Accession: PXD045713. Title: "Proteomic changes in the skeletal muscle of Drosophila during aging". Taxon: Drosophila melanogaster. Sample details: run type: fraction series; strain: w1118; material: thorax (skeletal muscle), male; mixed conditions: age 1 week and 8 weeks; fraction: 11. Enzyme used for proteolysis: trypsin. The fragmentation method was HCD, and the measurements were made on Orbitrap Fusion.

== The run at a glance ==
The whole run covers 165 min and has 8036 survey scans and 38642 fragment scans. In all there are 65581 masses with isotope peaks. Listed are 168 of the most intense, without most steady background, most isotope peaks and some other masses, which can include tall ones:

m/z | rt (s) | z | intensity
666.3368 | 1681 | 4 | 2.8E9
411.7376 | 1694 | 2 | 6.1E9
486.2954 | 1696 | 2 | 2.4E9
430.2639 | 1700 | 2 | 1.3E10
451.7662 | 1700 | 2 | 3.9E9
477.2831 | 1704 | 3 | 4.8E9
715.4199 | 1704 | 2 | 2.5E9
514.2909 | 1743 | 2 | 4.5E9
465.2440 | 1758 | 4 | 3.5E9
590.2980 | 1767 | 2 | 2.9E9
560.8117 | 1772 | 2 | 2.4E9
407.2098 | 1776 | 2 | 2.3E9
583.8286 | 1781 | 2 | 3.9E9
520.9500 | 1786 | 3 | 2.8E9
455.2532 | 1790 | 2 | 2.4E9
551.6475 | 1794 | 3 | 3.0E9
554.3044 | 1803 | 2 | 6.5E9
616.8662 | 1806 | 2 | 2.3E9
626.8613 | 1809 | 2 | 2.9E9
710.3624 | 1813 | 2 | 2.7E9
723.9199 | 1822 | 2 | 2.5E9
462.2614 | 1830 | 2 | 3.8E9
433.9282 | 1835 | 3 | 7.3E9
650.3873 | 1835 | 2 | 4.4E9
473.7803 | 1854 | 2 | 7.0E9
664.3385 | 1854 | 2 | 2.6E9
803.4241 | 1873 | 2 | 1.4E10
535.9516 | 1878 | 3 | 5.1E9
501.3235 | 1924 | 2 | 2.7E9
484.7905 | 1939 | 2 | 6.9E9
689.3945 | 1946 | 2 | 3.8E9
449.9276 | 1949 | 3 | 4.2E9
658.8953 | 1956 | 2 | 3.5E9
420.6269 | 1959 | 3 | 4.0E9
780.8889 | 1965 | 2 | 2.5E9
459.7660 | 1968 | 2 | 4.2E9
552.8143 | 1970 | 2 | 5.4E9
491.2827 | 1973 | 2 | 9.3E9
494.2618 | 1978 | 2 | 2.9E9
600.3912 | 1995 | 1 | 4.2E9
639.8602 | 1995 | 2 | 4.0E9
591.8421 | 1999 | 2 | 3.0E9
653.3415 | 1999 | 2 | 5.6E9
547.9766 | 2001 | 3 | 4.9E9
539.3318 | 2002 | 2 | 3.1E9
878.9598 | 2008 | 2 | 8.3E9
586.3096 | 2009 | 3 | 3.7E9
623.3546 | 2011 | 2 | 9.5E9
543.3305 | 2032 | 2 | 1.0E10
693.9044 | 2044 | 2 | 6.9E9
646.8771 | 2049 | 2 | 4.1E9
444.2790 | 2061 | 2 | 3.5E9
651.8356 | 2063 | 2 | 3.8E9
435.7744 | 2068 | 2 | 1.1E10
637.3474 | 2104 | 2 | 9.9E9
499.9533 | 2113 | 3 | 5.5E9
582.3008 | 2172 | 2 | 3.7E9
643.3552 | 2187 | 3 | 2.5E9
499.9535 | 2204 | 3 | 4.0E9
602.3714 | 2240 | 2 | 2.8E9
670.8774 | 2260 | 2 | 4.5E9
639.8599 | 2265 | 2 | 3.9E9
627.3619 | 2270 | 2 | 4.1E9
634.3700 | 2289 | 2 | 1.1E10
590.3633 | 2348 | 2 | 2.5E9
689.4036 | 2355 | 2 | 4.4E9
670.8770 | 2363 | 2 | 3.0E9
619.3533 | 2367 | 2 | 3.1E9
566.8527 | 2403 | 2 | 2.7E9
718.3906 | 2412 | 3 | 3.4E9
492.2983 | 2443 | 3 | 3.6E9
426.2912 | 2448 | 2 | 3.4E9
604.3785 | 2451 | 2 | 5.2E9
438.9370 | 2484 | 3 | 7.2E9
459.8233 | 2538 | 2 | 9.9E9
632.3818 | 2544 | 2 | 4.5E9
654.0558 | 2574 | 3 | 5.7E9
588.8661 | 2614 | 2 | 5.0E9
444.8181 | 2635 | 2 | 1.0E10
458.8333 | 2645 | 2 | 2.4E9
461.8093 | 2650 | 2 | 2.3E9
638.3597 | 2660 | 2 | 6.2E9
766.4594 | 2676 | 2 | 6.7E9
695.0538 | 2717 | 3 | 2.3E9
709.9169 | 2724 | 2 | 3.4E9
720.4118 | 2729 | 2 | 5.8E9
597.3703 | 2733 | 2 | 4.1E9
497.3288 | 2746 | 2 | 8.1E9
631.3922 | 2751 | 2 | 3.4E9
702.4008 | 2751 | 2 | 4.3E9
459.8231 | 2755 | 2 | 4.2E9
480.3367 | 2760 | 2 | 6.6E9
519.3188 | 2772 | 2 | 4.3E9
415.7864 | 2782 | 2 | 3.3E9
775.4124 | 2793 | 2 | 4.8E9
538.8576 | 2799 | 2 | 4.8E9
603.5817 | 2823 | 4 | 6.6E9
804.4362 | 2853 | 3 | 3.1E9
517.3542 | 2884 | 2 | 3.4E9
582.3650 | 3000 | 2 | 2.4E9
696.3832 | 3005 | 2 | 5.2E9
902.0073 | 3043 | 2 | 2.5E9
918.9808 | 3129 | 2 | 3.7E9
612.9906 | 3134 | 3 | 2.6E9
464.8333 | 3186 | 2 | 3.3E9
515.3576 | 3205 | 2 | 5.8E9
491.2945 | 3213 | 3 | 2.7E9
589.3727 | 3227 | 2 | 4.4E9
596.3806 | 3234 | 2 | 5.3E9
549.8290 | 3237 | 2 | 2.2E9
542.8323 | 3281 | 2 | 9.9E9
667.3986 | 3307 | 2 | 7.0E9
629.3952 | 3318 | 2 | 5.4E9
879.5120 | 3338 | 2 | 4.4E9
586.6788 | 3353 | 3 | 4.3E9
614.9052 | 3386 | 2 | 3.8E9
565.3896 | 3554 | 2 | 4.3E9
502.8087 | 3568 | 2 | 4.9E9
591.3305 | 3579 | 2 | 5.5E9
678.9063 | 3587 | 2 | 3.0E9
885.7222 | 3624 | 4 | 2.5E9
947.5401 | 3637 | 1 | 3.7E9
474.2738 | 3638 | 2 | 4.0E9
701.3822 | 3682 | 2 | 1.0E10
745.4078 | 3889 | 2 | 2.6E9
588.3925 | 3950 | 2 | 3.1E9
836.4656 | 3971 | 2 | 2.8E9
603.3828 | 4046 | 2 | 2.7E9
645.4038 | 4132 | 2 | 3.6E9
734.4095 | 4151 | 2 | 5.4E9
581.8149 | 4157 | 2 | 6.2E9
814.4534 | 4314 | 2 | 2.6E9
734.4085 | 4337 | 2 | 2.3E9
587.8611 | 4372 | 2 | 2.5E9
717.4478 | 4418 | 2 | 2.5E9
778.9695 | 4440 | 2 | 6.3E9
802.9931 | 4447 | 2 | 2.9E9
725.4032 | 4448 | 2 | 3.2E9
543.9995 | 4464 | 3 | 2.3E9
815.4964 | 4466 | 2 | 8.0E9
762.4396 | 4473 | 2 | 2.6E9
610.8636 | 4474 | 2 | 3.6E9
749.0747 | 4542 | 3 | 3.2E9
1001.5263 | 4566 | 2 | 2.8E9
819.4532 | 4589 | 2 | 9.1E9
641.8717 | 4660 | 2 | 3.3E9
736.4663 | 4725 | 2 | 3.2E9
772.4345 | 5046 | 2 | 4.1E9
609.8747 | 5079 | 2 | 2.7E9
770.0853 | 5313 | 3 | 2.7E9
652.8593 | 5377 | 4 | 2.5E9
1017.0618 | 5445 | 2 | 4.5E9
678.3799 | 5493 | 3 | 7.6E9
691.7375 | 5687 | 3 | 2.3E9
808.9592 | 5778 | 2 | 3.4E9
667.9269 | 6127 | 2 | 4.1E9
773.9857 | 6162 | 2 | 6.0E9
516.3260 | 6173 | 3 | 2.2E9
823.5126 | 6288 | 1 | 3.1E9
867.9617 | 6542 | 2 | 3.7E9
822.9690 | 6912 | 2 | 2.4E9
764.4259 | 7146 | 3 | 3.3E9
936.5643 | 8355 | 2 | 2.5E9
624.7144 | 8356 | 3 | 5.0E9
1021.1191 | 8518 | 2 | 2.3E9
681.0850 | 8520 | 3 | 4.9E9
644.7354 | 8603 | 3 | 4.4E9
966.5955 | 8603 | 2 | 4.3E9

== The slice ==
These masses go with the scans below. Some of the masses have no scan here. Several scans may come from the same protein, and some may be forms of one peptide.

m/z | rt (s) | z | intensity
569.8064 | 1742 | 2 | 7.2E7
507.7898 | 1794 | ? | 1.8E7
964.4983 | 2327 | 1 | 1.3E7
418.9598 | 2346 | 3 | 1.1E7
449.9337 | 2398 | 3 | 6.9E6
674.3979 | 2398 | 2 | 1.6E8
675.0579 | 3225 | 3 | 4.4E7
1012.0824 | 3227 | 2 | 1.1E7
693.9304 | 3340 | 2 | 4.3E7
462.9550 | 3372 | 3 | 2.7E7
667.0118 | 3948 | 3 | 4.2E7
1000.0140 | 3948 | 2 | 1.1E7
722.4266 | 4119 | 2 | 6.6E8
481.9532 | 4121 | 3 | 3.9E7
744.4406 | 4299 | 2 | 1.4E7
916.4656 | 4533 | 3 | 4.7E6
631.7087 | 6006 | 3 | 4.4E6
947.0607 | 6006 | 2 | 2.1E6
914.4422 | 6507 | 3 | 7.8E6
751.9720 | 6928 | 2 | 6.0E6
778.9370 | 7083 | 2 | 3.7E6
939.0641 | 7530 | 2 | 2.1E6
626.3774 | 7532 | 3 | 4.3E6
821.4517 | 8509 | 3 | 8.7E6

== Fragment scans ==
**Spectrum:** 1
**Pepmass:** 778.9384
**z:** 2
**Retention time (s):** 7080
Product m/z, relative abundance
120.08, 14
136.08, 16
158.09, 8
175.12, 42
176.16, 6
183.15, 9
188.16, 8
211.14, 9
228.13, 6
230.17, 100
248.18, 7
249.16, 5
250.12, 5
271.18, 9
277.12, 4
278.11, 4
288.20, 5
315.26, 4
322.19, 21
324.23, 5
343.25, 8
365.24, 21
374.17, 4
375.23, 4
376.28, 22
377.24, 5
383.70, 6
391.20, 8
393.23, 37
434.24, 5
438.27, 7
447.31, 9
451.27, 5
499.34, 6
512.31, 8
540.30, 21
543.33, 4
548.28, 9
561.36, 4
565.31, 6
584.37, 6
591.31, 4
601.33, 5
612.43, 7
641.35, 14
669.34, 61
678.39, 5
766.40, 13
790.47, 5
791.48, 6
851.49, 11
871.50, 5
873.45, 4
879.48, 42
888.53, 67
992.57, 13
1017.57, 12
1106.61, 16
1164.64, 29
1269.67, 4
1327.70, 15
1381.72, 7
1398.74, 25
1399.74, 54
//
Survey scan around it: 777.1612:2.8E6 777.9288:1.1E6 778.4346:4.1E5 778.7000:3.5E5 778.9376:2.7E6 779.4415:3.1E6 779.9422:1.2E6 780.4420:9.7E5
Peptide call: [+229.1629]-YFEPIINYLR [high]
Ions assigned:
y1	175.12
y2	288.20
y3	451.27
y4	565.31
y5	678.39
y6	791.48
y7	888.53
y8	1017.57
y9	1164.64
b1	393.23
b2	540.30
b3	669.34
b4	766.40
b5	879.48
b6	992.57
b7	1106.61
b8	1269.67
y1-NH3	158.09
y2-NH3	271.18
y3-NH3	434.24
y4-NH3	548.28
y7-NH3	871.50
a1	365.24
a2	512.31
a3	641.35
a5	851.49
int PI-CO	183.15
int PI	211.14
int IN	228.13
int NY-CO	250.12
int FE	277.12
int NY	278.11
int PII	324.23
int FEP	374.17
int INY	391.20
int PIIN	438.27
int PIINY	601.33
immonium F	120.08
immonium Y	136.08
intact tag	230.17

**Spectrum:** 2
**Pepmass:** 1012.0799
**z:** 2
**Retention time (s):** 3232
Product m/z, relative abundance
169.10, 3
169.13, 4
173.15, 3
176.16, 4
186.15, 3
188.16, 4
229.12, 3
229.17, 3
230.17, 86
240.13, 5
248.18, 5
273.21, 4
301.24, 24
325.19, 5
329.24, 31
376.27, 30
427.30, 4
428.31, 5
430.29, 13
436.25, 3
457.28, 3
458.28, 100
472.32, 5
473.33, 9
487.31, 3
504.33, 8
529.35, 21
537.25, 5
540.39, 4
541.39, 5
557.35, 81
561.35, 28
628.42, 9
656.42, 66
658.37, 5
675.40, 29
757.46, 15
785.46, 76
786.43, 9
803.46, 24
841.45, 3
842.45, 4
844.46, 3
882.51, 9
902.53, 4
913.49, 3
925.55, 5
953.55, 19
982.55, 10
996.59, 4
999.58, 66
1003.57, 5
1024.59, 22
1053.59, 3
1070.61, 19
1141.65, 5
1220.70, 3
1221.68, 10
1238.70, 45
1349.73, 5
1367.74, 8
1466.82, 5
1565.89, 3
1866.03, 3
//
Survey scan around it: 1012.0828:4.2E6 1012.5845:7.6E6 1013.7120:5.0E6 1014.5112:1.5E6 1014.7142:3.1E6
Peptide call: [+229.1629]-VEVVEPAAPVQNGQK[+229.1629] [high]
Ions assigned:
y1	376.27
y2	504.33
y3	561.35
y4	675.40
y5	803.46
y6	902.53
y7	999.58
y8	1070.61
y9	1141.65
y10	1238.70
y11	1367.74
y12	1466.82
y13	1565.89
b1	329.24
b2	458.28
b3	557.35
b4	656.42
b5	785.46
b6	882.51
b7	953.55
b8	1024.59
b10	1220.70
y2-NH3	487.31
y4-NH3	658.37
y5-NH3	786.43
y7-NH3	982.55
y8-NH3	1053.59
y10-NH3	1221.68
y11-H2O	1349.73
a1	301.24
a2	430.29
a3	529.35
a4	628.42
a5	757.46
a7	925.55
a8	996.59
prec-NH3^2	1003.57
int PA	169.10
int EV	229.12
int PAA	240.13
int PVQ	325.19
int PAAPV	436.25
intact tag	230.17

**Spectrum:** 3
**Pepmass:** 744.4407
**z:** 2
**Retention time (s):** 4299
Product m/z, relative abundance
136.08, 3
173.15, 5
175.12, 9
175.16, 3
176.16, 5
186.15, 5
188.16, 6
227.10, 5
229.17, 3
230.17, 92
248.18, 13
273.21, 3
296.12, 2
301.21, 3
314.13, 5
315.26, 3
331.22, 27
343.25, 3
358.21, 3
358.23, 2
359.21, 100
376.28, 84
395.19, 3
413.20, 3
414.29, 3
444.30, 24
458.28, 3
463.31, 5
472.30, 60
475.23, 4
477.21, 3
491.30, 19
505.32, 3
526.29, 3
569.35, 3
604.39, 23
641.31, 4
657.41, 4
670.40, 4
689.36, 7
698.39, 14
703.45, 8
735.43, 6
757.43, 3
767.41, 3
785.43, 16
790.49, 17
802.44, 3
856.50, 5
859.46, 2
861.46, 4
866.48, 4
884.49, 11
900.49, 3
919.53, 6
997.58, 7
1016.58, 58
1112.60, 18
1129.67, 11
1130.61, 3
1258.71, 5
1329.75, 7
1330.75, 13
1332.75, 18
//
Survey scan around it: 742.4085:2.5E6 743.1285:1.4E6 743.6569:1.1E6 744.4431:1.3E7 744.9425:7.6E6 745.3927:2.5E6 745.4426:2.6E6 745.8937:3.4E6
Peptide call: [+229.1629]-ELPESVLDK[+229.1629] [high]
Ions assigned:
y1	376.28
y2	491.30
y3	604.39
y4	703.45
y5	790.49
y6	919.53
y7	1016.58
y8	1129.67
b1	359.21
b2	472.30
b3	569.35
b4	698.39
b5	785.43
b6	884.49
b7	997.58
b8	1112.60
b5-H2O	767.41
b6-H2O	866.48
a1	331.22
a2	444.30
a4	670.40
a5	757.43
a6	856.50
prec-H2O^2	735.43
int PE	227.10
int PES-H2O	296.12
int PES	314.13
int PESV	413.20
int PESVL	526.29
int PESVLD	641.31
intact tag	230.17

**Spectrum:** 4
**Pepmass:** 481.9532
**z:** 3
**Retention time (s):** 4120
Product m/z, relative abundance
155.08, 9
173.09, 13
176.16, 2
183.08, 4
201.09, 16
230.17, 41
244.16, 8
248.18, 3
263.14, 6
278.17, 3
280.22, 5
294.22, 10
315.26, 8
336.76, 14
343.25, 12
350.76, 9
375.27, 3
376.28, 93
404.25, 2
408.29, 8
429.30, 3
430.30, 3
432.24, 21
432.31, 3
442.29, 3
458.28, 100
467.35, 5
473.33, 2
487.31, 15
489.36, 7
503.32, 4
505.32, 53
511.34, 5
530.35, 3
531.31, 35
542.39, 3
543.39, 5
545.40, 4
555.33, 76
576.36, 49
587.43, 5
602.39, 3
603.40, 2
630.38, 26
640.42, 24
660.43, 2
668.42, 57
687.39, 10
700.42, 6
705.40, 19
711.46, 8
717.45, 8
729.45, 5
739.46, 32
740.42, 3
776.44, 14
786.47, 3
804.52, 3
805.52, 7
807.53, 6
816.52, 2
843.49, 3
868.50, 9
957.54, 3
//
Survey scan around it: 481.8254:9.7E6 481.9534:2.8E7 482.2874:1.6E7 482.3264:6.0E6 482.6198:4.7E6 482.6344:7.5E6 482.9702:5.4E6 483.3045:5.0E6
Peptide call: [+229.1629]-LDPLAEAEK[+229.1629] [high]
Ions assigned:
y1	376.28
y2	505.32
y3	576.36
y4	705.40
y5	776.44
b1	343.25
b2	458.28
b3	555.33
b4	668.42
b5	739.46
b6	868.50
y2-H2O	487.31
y2-H2O^2	244.16
y4-H2O	687.39
a1	315.26
a4	640.42
a5	711.46
int AE-CO	173.09
int AE-H2O	183.08
int AE	201.09
intact tag	230.17

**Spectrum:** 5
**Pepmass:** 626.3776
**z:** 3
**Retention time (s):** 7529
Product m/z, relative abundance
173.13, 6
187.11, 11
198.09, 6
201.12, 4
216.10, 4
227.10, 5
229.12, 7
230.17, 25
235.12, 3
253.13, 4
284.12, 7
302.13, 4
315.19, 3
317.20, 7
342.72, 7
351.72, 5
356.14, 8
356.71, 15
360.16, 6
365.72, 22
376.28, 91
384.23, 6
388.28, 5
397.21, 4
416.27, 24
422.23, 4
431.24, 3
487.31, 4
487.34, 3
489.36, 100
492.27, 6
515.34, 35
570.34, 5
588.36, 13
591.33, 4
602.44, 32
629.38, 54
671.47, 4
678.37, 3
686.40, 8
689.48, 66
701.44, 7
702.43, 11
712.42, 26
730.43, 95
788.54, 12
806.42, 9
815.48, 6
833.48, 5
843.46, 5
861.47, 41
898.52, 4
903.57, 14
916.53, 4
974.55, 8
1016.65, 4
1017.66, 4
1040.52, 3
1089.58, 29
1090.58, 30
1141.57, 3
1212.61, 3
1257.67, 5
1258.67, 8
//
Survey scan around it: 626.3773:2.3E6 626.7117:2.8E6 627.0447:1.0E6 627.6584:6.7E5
Peptide call: [+229.1629]-SVVNTMLDVSLLK[+229.1629] [high]
Ions assigned:
y1	376.28
y2	489.36
y3	602.44
y4	689.48
y5	788.54
y6	903.57
y7	1016.65
b1	317.20
b2	416.27
b3	515.34
b4	629.38
b5	730.43
b6	861.47
b7	974.55
b8	1089.58
y4-H2O	671.47
b5-H2O	712.42
b6-H2O	843.46
b10-H2O	1257.67
a2	388.28
a3	487.34
a5	702.43
a6	833.48
int SL-CO	173.13
int VS	187.11
int NT-H2O	198.09
int SL	201.12
int NT	216.10
int LD	229.12
int DVS-H2O	284.12
int DVS	302.13
int MLD	360.16
intact tag	230.17
y7+i	1017.66
b8+i	1090.58

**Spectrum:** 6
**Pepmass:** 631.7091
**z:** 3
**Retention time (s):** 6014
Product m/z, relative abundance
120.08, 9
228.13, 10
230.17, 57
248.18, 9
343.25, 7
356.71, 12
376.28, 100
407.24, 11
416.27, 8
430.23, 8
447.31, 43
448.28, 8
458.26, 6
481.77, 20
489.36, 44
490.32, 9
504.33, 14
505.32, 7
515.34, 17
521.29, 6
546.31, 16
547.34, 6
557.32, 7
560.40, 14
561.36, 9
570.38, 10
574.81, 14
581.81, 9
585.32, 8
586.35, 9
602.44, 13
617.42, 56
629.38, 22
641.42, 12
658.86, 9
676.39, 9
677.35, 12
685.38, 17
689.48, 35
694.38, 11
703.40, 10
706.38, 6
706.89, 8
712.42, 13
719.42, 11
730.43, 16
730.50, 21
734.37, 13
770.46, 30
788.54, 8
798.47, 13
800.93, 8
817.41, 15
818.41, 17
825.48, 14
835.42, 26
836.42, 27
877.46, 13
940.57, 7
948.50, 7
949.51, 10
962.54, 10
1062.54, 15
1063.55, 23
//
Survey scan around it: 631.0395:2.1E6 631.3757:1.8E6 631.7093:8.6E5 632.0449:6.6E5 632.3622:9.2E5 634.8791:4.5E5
Against scan 5, the neutral mass is about 15.99 Da heavier. Recurring here: that scan's b3, b4, b5, y1, y2, y3, y4 and y5. Moved by the same mass: that scan's b6 to 877.46.
Peptide call: [+229.1629]-SVVNTM[+15.9949]LDVSLLK[+229.1629] [high]
Ions assigned:
y1	376.28
y2	489.36
y3	602.44
y4	689.48
y5	788.54
b2	416.27
b3	515.34
b4	629.38
b5	730.43
b6	877.46
b5-H2O	712.42
intact tag	230.17

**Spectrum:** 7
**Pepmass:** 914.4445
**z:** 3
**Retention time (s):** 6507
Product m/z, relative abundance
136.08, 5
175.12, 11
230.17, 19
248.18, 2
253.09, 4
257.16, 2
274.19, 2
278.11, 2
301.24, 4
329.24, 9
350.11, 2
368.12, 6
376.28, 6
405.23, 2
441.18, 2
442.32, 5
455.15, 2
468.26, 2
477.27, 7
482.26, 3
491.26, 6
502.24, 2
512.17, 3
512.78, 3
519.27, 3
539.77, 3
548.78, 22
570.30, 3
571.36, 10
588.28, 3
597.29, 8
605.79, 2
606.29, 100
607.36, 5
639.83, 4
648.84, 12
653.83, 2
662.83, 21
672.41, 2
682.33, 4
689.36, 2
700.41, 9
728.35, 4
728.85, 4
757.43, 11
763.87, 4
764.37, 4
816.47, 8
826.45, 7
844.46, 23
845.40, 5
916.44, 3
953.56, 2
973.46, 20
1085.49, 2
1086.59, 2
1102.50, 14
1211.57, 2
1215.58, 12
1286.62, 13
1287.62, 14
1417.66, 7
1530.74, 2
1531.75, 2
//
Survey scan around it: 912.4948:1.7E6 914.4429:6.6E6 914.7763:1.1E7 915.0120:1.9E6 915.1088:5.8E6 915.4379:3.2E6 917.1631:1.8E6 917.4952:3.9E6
Peptide call: [+229.1629]-VLEEGSHDDLMALEGAYYNMVR [high]
Ions assigned:
y1	175.12
y2	274.19
y3	405.23
y4	519.27
y5	682.33
y6	845.40
y7	916.44
y8	973.46
y9	1102.50
y10	1215.58
y11	1286.62
y12	1417.66
y13	1530.74
b1	329.24
b2	442.32
b3	571.36
b4	700.41
b5	757.43
b6	844.46
b7^2	491.26
b8^2	548.78
b9	1211.57
b9^2	606.29
b10^2	662.83
b11^2	728.35
b12^2	763.87
y2-NH3	257.16
y4-NH3	502.24
b6-H2O	826.45
b7-H2O^2	482.26
b8-H2O^2	539.77
b9-H2O^2	597.29
b10-H2O^2	653.83
a1	301.24
a4	672.41
a6	816.47
int HD	253.09
int YN	278.11
int HDD	368.12
int YYN	441.18
int SHDD	455.15
immonium Y	136.08
intact tag	230.17
b11^2+i	728.85
b12^2+i	764.37
y11+i	1287.62
y13+i	1531.75

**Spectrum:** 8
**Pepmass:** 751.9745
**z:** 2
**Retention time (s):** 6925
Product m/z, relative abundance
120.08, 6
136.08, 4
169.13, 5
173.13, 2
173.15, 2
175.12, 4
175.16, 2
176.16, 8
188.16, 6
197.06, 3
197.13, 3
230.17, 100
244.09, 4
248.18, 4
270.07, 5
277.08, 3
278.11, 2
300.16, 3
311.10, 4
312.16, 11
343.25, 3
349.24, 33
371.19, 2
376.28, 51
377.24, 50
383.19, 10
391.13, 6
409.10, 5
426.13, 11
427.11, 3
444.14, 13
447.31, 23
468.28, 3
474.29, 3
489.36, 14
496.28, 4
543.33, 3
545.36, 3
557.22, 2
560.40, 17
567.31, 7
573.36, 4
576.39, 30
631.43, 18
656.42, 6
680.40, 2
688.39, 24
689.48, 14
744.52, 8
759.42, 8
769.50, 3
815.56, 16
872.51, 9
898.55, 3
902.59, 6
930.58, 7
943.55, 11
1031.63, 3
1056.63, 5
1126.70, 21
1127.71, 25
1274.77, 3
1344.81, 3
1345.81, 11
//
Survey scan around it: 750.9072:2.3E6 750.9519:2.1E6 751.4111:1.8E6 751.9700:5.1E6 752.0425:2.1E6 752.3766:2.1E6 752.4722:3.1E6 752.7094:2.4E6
Peptide call: [+229.1629]-FPVDALALAK[+229.1629] [high]
Ions assigned:
y1	376.28
y2	447.31
y3	560.40
y4	631.43
y5	744.52
y6	815.56
y7	930.58
y9	1126.70
b1	377.24
b2	474.29
b3	573.36
b4	688.39
b5	759.42
b6	872.51
b7	943.55
b8	1056.63
a1	349.24
a3	545.36
int PV-CO	169.13
int PV	197.13
int DAL	300.16
int PVD	312.16
int DALA	371.19
int PVDA	383.19
int PVDAL	496.28
int PVDALA	567.31
immonium F	120.08
intact tag	230.17
y9+i	1127.71

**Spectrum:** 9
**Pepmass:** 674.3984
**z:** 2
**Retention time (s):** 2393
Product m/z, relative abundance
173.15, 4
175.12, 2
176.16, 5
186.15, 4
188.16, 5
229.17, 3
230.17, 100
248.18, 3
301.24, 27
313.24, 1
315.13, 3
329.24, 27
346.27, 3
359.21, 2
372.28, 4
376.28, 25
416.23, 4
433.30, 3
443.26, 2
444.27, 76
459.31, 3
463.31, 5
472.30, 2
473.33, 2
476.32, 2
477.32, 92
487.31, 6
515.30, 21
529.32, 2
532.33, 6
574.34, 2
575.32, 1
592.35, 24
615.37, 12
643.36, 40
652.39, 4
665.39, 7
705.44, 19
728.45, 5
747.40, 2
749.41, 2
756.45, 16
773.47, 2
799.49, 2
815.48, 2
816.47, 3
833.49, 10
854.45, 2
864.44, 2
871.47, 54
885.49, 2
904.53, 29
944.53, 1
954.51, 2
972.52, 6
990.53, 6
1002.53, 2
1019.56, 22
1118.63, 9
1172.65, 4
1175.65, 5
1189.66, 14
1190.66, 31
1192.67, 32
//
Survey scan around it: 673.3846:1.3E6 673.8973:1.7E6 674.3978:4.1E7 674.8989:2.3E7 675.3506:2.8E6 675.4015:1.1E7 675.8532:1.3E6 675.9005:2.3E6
Peptide call: [+229.1629]-VDAQLDTK[+229.1629] [high]
Ions assigned:
y1	376.28
y2	477.32
y3	592.35
y4	705.44
y5	833.49
y6	904.53
y7	1019.56
b1	329.24
b2	444.27
b3	515.30
b4	643.36
b5	756.45
b6	871.47
b7	972.52
y2-H2O	459.31
y3-H2O	574.34
y3-NH3	575.32
y5-H2O	815.48
y5-NH3	816.47
y7-NH3	1002.53
b6-NH3	854.45
b7-H2O	954.51
a1	301.24
a3	487.31
a4	615.37
a5	728.45
a7	944.53
prec-H2O^2	665.39
int DAQ	315.13
intact tag	230.17

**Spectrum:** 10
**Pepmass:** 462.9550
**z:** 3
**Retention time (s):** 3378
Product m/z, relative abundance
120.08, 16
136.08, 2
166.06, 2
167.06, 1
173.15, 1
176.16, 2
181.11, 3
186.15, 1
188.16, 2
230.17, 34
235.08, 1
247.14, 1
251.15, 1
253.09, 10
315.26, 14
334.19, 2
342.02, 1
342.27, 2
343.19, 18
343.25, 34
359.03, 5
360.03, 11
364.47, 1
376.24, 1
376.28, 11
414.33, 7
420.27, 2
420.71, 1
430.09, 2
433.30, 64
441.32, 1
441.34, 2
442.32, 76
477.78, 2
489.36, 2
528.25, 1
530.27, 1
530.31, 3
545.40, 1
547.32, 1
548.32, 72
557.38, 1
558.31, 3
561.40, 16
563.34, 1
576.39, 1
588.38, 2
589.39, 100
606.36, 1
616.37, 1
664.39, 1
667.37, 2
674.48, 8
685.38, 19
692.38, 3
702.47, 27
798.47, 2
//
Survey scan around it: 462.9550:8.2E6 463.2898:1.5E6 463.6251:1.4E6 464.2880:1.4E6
Peptide call: [+229.1629]-IVFIHDGK[+229.1629] [high]
Ions assigned:
y1	376.28
y2	433.30
y3	548.32
y4	685.38
y4^2	343.19
y5	798.47
b1	343.25
b2	442.32
b3	589.39
b4	702.47
b5^2	420.27
b6^2	477.78
y3-H2O	530.31
y4-H2O	667.37
y4-H2O^2	334.19
a1	315.26
a2	414.33
a3	561.40
a4	674.48
int VF	247.14
int IH	251.15
int HD	253.09
immonium F	120.08
intact tag	230.17

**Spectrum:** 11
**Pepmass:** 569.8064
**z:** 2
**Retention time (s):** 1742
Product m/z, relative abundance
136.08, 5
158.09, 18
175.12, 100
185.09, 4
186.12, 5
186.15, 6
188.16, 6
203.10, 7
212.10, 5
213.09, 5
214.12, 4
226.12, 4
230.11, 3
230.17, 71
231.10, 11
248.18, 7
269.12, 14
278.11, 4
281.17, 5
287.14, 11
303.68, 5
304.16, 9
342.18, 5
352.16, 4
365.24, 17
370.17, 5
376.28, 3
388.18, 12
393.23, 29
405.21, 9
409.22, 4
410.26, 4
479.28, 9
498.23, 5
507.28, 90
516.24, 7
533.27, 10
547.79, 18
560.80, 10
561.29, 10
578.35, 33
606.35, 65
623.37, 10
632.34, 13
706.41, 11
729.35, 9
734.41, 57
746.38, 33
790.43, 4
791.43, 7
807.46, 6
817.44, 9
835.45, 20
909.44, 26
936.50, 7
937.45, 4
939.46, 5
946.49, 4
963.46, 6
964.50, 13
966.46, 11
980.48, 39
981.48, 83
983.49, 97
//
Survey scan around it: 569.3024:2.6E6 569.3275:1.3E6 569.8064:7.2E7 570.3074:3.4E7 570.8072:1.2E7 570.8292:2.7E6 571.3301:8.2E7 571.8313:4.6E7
Peptide call: [+229.1629]-YNVQTER [high]
Ions assigned:
y1	175.12
y2	304.16
y3	405.21
y4	533.27
y5	632.34
y6	746.38
b1	393.23
b2	507.28
b3	606.35
b4	734.41
b5	835.45
b6	964.50
y1-NH3	158.09
y2-NH3	287.14
y3-NH3	388.18
y4-NH3	516.24
y6-NH3	729.35
b5-H2O	817.44
b6-H2O	946.49
a1	365.24
a2	479.28
a3	578.35
a4	706.41
a5	807.46
a6	936.50
prec-H2O^2	560.80
prec-NH3^2	561.29
int NV-CO	186.12
int TE-CO	203.10
int QT-H2O	212.10
int TE-H2O	213.09
int NV	214.12
int QT	230.11
int TE	231.10
int NVQ	342.18
immonium Y	136.08
intact tag	230.17

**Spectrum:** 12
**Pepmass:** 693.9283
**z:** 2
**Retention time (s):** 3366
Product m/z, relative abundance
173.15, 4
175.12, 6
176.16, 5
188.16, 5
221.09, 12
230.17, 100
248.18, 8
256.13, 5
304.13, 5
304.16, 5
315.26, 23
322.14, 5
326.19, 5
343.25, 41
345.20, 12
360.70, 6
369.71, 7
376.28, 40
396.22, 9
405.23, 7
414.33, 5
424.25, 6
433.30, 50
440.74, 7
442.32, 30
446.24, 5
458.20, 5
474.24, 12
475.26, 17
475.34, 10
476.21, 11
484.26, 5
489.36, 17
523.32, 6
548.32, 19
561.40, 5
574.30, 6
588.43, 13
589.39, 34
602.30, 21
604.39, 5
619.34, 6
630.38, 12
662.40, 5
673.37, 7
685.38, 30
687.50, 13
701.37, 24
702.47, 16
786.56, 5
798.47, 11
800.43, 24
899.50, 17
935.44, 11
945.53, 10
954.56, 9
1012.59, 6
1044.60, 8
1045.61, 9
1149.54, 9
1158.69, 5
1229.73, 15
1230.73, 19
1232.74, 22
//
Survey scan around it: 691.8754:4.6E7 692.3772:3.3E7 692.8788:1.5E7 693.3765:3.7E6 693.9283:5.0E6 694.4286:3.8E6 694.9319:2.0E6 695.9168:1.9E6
Same neutral mass as scan 10, at another charge and at about the same time. The peaks in common include scan 10's b2, b3, b4, y1, y2, y3, y4 and y5.
Peptide call: [+229.1629]-IVFIHDGK[+229.1629] [high]
Ions assigned:
y1	376.28
y2	433.30
y3	548.32
y4	685.38
y5	798.47
y6	945.53
y7	1044.60
b1	343.25
b2	442.32
b3	589.39
b4	702.47
b6	954.56
a1	315.26
a2	414.33
a3	561.40
intact tag	230.17
y7+i	1045.61

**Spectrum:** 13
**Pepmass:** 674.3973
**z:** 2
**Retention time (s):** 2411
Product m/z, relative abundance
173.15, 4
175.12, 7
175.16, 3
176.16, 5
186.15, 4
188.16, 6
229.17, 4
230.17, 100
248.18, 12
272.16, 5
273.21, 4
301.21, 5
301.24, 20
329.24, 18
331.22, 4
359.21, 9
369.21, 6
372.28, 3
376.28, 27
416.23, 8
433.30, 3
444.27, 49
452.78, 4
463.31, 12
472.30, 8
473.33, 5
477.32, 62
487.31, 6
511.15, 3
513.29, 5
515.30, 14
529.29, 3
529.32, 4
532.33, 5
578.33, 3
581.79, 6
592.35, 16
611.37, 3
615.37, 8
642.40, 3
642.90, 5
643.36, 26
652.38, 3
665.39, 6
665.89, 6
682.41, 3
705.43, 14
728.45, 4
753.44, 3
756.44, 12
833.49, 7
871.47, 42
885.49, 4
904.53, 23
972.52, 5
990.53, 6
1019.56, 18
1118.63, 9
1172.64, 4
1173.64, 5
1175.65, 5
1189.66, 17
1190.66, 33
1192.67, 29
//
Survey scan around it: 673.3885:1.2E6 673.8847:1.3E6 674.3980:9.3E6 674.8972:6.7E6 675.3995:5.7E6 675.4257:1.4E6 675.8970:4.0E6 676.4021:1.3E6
Same precursor as scan 9 and at about the same time. Shared peaks include scan 9's b7, y1, y2, y3, y4, y5, y6 and y7.
Peptide call: [+229.1629]-VDAQLDTK[+229.1629] [high]
Ions assigned:
y1	376.28
y2	477.32
y3	592.35
y4	705.43
y5	833.49
y6	904.53
y7	1019.56
b1	329.24
b2	444.27
b3	515.30
b4	643.36
b5	756.44
b6	871.47
b7	972.52
a1	301.24
a3	487.31
a4	615.37
a5	728.45
prec-H2O^2	665.39
prec-NH3^2	665.89
intact tag	230.17

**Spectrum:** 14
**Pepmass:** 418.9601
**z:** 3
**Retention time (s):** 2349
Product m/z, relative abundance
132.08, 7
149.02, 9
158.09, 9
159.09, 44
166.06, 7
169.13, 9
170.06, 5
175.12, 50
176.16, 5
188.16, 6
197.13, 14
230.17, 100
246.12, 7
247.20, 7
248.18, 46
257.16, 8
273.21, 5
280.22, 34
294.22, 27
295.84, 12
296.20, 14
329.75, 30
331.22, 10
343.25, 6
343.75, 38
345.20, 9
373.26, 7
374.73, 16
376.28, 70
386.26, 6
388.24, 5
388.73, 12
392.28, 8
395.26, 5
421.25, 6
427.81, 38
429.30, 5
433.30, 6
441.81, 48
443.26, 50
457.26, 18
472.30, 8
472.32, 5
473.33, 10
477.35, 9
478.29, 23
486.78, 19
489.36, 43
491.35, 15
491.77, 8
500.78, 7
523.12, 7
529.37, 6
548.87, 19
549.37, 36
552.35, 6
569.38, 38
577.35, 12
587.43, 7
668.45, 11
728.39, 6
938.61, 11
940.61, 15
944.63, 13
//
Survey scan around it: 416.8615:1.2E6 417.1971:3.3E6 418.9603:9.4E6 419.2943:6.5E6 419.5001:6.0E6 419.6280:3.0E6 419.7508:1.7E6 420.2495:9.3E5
Peptide call: [+229.1629]-K[+229.1629]VPVVVR [high]
Ions assigned:
y1	175.12
y3	373.26
y4	472.32
y5	569.38
y6	668.45
b1	587.43
b1^2	294.22
b2^2	343.75
b3^2	392.28
b4^2	441.81
b5^2	491.35
y1-NH3	158.09
y2-NH3	257.16
y5-NH3	552.35
b4-NH3^2	433.30
int VPV	296.20
int VPVV	395.26
intact tag	230.17

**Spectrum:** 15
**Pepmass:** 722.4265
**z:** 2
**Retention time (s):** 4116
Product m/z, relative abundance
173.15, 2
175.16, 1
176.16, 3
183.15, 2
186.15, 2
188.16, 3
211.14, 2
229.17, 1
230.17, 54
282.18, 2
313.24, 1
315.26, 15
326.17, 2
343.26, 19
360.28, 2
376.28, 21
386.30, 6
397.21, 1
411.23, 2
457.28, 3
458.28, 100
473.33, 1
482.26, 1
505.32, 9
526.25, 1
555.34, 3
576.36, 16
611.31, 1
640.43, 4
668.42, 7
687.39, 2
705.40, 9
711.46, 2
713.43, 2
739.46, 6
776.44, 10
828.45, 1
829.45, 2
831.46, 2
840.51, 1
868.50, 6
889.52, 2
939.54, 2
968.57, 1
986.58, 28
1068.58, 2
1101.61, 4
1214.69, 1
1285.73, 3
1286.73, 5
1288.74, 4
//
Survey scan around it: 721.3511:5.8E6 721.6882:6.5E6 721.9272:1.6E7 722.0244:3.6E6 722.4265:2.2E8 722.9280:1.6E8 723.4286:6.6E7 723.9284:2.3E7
The same neutral mass as scan 4, in a different charge state and at about the same time. Recurring here: that scan's b4, b5, b6, y1, y2, y3, y4 and y5.
Peptide call: [+229.1629]-LDPLAEAEK[+229.1629] [high]
Ions assigned:
y1	376.28
y2	505.32
y3	576.36
y4	705.40
y5	776.44
y6	889.52
y7	986.58
y8	1101.61
b1	343.26
b2	458.28
b3	555.34
b4	668.42
b5	739.46
b6	868.50
b7	939.54
b8	1068.58
y4-H2O	687.39
y7-H2O	968.57
a1	315.26
a4	640.43
a5	711.46
a6	840.51
prec-H2O^2	713.43
int PL-CO	183.15
int PL	211.14
int PLA	282.18
int DPL	326.17
int DPLA	397.21
int PLAE	411.23
int PLAEA	482.26
int PLAEAE	611.31
intact tag	230.17

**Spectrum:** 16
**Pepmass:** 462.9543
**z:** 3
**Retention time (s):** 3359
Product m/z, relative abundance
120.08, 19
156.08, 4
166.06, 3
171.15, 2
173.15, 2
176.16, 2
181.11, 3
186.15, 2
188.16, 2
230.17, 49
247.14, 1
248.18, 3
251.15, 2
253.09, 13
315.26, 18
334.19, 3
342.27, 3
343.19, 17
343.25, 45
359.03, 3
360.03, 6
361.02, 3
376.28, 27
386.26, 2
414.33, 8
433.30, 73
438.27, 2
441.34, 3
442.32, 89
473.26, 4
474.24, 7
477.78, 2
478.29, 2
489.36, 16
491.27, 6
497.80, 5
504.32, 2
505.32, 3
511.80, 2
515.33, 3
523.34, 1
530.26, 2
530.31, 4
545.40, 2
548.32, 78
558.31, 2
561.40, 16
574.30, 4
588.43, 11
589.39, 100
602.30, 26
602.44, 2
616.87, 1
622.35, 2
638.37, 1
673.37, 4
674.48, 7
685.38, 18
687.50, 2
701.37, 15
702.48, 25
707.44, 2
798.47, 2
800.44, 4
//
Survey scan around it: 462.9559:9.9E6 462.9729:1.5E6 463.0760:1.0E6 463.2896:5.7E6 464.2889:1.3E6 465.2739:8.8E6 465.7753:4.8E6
The same neutral mass as scan 12, at another charge and at about the same time. Recurring here: that scan's b2, b3, b4, y1, y2, y3, y4 and y5.
Peptide call: [+229.1629]-IVFIHDGK[+229.1629] [high]
Ions assigned:
y1	376.28
y2	433.30
y3	548.32
y4	685.38
y4^2	343.19
y5	798.47
b1	343.25
b2	442.32
b3	589.39
b4	702.48
b6^2	477.78
y3-H2O	530.31
y4-H2O^2	334.19
a1	315.26
a2	414.33
a3	561.40
a4	674.48
int VF	247.14
int IH	251.15
int HD	253.09
immonium F	120.08
intact tag	230.17

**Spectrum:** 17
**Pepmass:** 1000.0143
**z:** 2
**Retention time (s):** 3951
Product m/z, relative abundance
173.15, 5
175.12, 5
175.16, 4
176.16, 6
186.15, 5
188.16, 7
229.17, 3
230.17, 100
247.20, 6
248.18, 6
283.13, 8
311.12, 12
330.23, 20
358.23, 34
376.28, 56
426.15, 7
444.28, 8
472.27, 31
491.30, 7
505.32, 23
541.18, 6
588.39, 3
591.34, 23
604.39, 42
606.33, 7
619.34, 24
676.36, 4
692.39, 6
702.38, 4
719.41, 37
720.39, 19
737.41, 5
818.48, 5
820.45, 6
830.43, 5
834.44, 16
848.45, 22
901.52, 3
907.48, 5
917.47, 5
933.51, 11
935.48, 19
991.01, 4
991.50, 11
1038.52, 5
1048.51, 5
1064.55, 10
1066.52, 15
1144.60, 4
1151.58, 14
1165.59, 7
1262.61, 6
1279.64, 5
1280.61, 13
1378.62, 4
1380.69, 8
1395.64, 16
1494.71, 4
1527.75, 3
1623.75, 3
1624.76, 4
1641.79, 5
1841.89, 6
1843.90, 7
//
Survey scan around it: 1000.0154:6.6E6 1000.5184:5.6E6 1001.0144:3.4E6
Peptide call: [+229.1629]-QNFTQSMVDDVEK[+229.1629] [high]
Ions assigned:
y1	376.28
y2	505.32
y3	604.39
y4	719.41
y5	834.44
y6	933.51
y7	1064.55
y8	1151.58
y9	1279.64
y10	1380.69
y11	1527.75
y12	1641.79
b1	358.23
b2	472.27
b3	619.34
b4	720.39
b5	848.45
b6	935.48
b7	1066.52
b8	1165.59
b9	1280.61
b10	1395.64
b11	1494.71
b12	1623.75
y12-NH3	1624.76
b4-H2O	702.38
b5-H2O	830.43
b6-H2O	917.47
b7-H2O	1048.51
b9-H2O	1262.61
b10-NH3	1378.62
a1	330.23
a2	444.28
a3	591.34
a4	692.39
a5	820.45
a6	907.48
a7	1038.52
prec-H2O^2	991.01
prec-NH3^2	991.50
intact tag	230.17

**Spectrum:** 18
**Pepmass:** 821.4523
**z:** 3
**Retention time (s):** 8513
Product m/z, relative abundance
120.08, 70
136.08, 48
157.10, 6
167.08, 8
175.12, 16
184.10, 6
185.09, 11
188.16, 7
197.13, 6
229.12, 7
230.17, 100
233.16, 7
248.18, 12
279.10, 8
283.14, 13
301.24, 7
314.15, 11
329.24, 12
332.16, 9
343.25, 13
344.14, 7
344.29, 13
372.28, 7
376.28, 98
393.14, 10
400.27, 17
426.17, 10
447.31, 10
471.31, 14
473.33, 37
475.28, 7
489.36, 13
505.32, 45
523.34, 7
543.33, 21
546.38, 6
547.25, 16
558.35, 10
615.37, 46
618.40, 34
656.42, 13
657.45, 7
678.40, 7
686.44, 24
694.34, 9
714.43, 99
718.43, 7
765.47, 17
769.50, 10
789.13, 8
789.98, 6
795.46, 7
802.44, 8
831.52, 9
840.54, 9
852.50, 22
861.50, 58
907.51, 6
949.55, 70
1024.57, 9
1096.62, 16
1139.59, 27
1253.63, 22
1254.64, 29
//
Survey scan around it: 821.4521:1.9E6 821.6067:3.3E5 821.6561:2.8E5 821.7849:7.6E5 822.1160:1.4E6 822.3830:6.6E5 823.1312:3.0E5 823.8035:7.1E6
Peptide call: [+229.1629]-GLASGVFYDNIFPSFLEK[+229.1629] [high]
Ions assigned:
y1	376.28
y2	505.32
y3	618.40
y4	765.47
y5	852.50
y6	949.55
y6^2	475.28
y7	1096.62
b2	400.27
b3	471.31
b4	558.35
b5	615.37
b6	714.43
b7	861.50
b8	1024.57
b9	1139.59
b10	1253.63
a2	372.28
a6	686.44
int GV	157.10
int PS-H2O	167.08
int PS	185.09
int YD	279.10
int FPS-H2O	314.15
int FPS	332.16
int YDN	393.14
int FYD	426.17
immonium F	120.08
immonium Y	136.08
intact tag	230.17
b10+i	1254.64

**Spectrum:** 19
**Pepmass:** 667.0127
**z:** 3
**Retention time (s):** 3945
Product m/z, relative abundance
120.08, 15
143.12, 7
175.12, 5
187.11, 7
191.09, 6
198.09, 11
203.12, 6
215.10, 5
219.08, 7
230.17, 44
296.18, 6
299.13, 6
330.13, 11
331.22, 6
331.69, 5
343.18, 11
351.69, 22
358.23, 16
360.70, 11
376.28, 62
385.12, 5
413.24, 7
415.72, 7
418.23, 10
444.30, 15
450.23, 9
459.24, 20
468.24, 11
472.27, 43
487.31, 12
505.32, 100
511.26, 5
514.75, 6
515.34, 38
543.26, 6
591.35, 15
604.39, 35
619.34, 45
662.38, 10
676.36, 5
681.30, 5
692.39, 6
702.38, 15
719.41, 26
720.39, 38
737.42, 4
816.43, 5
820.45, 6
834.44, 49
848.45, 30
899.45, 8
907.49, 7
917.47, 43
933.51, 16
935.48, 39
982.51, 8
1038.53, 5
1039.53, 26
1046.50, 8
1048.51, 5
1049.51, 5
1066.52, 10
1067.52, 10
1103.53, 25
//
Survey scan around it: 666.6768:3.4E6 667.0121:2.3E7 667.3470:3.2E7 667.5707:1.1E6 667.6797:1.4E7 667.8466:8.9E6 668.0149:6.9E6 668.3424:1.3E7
The same neutral mass as scan 17, in a different charge state and at about the same time. Recurring here: that scan's b6, b7, y1, y2, y3, y4, y5 and y6.
Peptide call: [+229.1629]-QNFTQSMVDDVEK[+229.1629] [high]
Ions assigned:
y1	376.28
y2	505.32
y3	604.39
y4	719.41
y5	834.44
y6	933.51
b1	358.23
b2	472.27
b3	619.34
b4	720.39
b5	848.45
b6	935.48
b7	1066.52
y2-H2O	487.31
y5-H2O	816.43
b4-H2O	702.38
b6-H2O	917.47
b7-H2O	1048.51
a3	591.35
a4	692.39
a5	820.45
a6	907.49
a7	1038.53
int VD-CO	187.11
int SM-CO	191.09
int VD	215.10
int SM	219.08
int VDD	330.13
immonium F	120.08
intact tag	230.17
b7-H2O+i	1049.51
b7+i	1067.52

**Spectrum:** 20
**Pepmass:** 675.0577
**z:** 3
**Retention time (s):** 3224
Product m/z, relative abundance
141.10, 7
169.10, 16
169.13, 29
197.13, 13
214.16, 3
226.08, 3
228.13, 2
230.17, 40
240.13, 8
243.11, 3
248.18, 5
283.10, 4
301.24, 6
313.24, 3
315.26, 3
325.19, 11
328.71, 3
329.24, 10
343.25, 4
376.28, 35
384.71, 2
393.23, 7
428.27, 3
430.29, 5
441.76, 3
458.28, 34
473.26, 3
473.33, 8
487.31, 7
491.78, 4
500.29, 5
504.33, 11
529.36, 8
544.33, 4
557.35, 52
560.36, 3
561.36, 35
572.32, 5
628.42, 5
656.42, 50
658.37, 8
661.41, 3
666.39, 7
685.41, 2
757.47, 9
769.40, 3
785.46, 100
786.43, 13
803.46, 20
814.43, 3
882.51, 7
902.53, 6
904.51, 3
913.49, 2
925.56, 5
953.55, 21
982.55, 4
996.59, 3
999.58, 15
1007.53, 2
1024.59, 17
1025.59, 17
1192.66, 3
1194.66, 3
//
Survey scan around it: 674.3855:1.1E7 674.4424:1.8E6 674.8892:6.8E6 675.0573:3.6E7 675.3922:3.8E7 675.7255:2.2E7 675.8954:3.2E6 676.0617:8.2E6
Same neutral mass as scan 2, at another charge and at about the same time. Recurring here: scan 2's b7, b8, y1, y2, y3, y5, y6 and y7.
Peptide call: [+229.1629]-VEVVEPAAPVQNGQK[+229.1629] [high]
Ions assigned:
y1	376.28
y2	504.33
y3	561.36
y5	803.46
y6	902.53
y7	999.58
y7^2	500.29
b1	329.24
b2	458.28
b3	557.35
b4	656.42
b5	785.46
b6	882.51
b7	953.55
b8	1024.59
y2-NH3	487.31
y3-NH3	544.33
y4-NH3	658.37
y5-NH3	786.43
y7-NH3	982.55
y7-NH3^2	491.78
a1	301.24
a2	430.29
a3	529.36
a4	628.42
a5	757.47
a7	925.56
a8	996.59
int PA-CO	141.10
int PA	169.10
int PV-CO	169.13
int PV	197.13
int VQ	228.13
int PAA	240.13
int QN	243.11
int PVQ	325.19
intact tag	230.17
b8+i	1025.59

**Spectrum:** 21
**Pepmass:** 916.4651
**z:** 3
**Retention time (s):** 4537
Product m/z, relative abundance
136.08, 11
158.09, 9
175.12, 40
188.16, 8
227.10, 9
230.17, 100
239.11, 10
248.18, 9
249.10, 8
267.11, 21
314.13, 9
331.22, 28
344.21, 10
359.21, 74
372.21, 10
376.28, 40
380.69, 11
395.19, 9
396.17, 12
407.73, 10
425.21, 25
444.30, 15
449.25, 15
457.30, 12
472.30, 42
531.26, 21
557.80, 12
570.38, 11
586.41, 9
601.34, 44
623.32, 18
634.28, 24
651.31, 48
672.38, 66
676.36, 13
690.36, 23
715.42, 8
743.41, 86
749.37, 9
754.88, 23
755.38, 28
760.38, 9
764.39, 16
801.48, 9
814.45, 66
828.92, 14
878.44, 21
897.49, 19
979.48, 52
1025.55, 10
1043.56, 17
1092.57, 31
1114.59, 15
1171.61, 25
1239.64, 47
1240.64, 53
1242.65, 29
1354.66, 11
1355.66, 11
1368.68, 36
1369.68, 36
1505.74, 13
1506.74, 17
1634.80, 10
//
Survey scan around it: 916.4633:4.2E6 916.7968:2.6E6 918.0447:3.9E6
Peptide call: [+229.1629]-EIEAAATQAGAHEFITNLPESYR [high]
Ions assigned:
y1	175.12
y3	425.21
y5	651.31
y6	764.39
y7	878.44
y8	979.48
y9	1092.57
y10	1239.64
y11	1368.68
y12	1505.74
b1	359.21
b2	472.30
b3	601.34
b4	672.38
b5	743.41
b6	814.45
b8	1043.56
b9	1114.59
b10	1171.61
b11	1242.65
b12^2	690.36
b13^2	754.88
y1-NH3	158.09
y5-NH3	634.28
b7-H2O	897.49
b8-H2O	1025.55
a1	331.22
a2	444.30
a5	715.42
int PE	227.10
int HE-CO	239.11
int HE-H2O	249.10
int HE	267.11
int PES	314.13
immonium Y	136.08
intact tag	230.17
b13^2+i	755.38
y10+i	1240.64
y11+i	1369.68
y12+i	1506.74

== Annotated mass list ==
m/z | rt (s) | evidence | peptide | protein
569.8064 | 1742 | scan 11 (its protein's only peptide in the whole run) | [+229.1629]-YNVQTER | Mal-A2 (rests on one peptide)
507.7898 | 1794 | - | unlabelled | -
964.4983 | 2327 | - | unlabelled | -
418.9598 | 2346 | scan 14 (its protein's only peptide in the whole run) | [+229.1629]-K[+229.1629]VPVVVR | Gtpbp1 (rests on one peptide)
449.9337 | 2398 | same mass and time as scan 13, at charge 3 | [+229.1629]-VDAQLDTK[+229.1629] | sturkopf
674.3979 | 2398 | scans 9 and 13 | [+229.1629]-VDAQLDTK[+229.1629] | sturkopf
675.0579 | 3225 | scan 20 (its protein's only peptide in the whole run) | [+229.1629]-VEVVEPAAPVQNGQK[+229.1629] | hebe (rests on one peptide)
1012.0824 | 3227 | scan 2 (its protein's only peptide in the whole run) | [+229.1629]-VEVVEPAAPVQNGQK[+229.1629] | hebe (rests on one peptide)
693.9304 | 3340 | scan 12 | [+229.1629]-IVFIHDGK[+229.1629] | Mdr65
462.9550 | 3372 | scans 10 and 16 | [+229.1629]-IVFIHDGK[+229.1629] | Mdr65
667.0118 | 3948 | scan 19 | [+229.1629]-QNFTQSMVDDVEK[+229.1629] | Mdr65
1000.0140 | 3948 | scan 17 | [+229.1629]-QNFTQSMVDDVEK[+229.1629] | Mdr65
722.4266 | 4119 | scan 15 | [+229.1629]-LDPLAEAEK[+229.1629] | GH22266p (Q9W0L6)
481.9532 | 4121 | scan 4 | [+229.1629]-LDPLAEAEK[+229.1629] | GH22266p (Q9W0L6)
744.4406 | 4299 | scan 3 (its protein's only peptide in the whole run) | [+229.1629]-ELPESVLDK[+229.1629] | SLC22A (rests on one peptide)
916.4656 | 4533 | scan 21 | [+229.1629]-EIEAAATQAGAHEFITNLPESYR | Mdr65
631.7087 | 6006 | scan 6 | [+229.1629]-SVVNTM[+15.9949]LDVSLLK[+229.1629] | GH22266p (Q9W0L6)
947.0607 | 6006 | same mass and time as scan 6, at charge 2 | [+229.1629]-SVVNTM[+15.9949]LDVSLLK[+229.1629] | GH22266p (Q9W0L6)
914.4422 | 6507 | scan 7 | [+229.1629]-VLEEGSHDDLMALEGAYYNMVR | Mdr65
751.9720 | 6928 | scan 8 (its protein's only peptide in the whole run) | [+229.1629]-FPVDALALAK[+229.1629] | ORF (rests on one peptide)
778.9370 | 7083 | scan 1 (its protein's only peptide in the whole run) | [+229.1629]-YFEPIINYLR | LD05823p (Q8T0F7) (rests on one peptide)
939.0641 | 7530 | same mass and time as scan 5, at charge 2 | [+229.1629]-SVVNTMLDVSLLK[+229.1629] | GH22266p (Q9W0L6)
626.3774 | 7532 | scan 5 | [+229.1629]-SVVNTMLDVSLLK[+229.1629] | GH22266p (Q9W0L6)
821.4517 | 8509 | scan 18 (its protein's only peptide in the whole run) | [+229.1629]-GLASGVFYDNIFPSFLEK[+229.1629] | kcc (rests on one peptide)

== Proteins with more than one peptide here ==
- Scans 4, 5, 6 and 15: 2 peptides of GH22266p (Dmel\CG13907, Q9W0L6). These scans cover residues 529-537 and 556-568 of its 816 residues.
- Scans 7, 10, 12, 16, 17, 19 and 21: 4 peptides of Multidrug resistance protein homolog 65 (Mdr65, Q00748). These scans cover residues 175-187, 512-534 and 611-640 of its 1302 residues.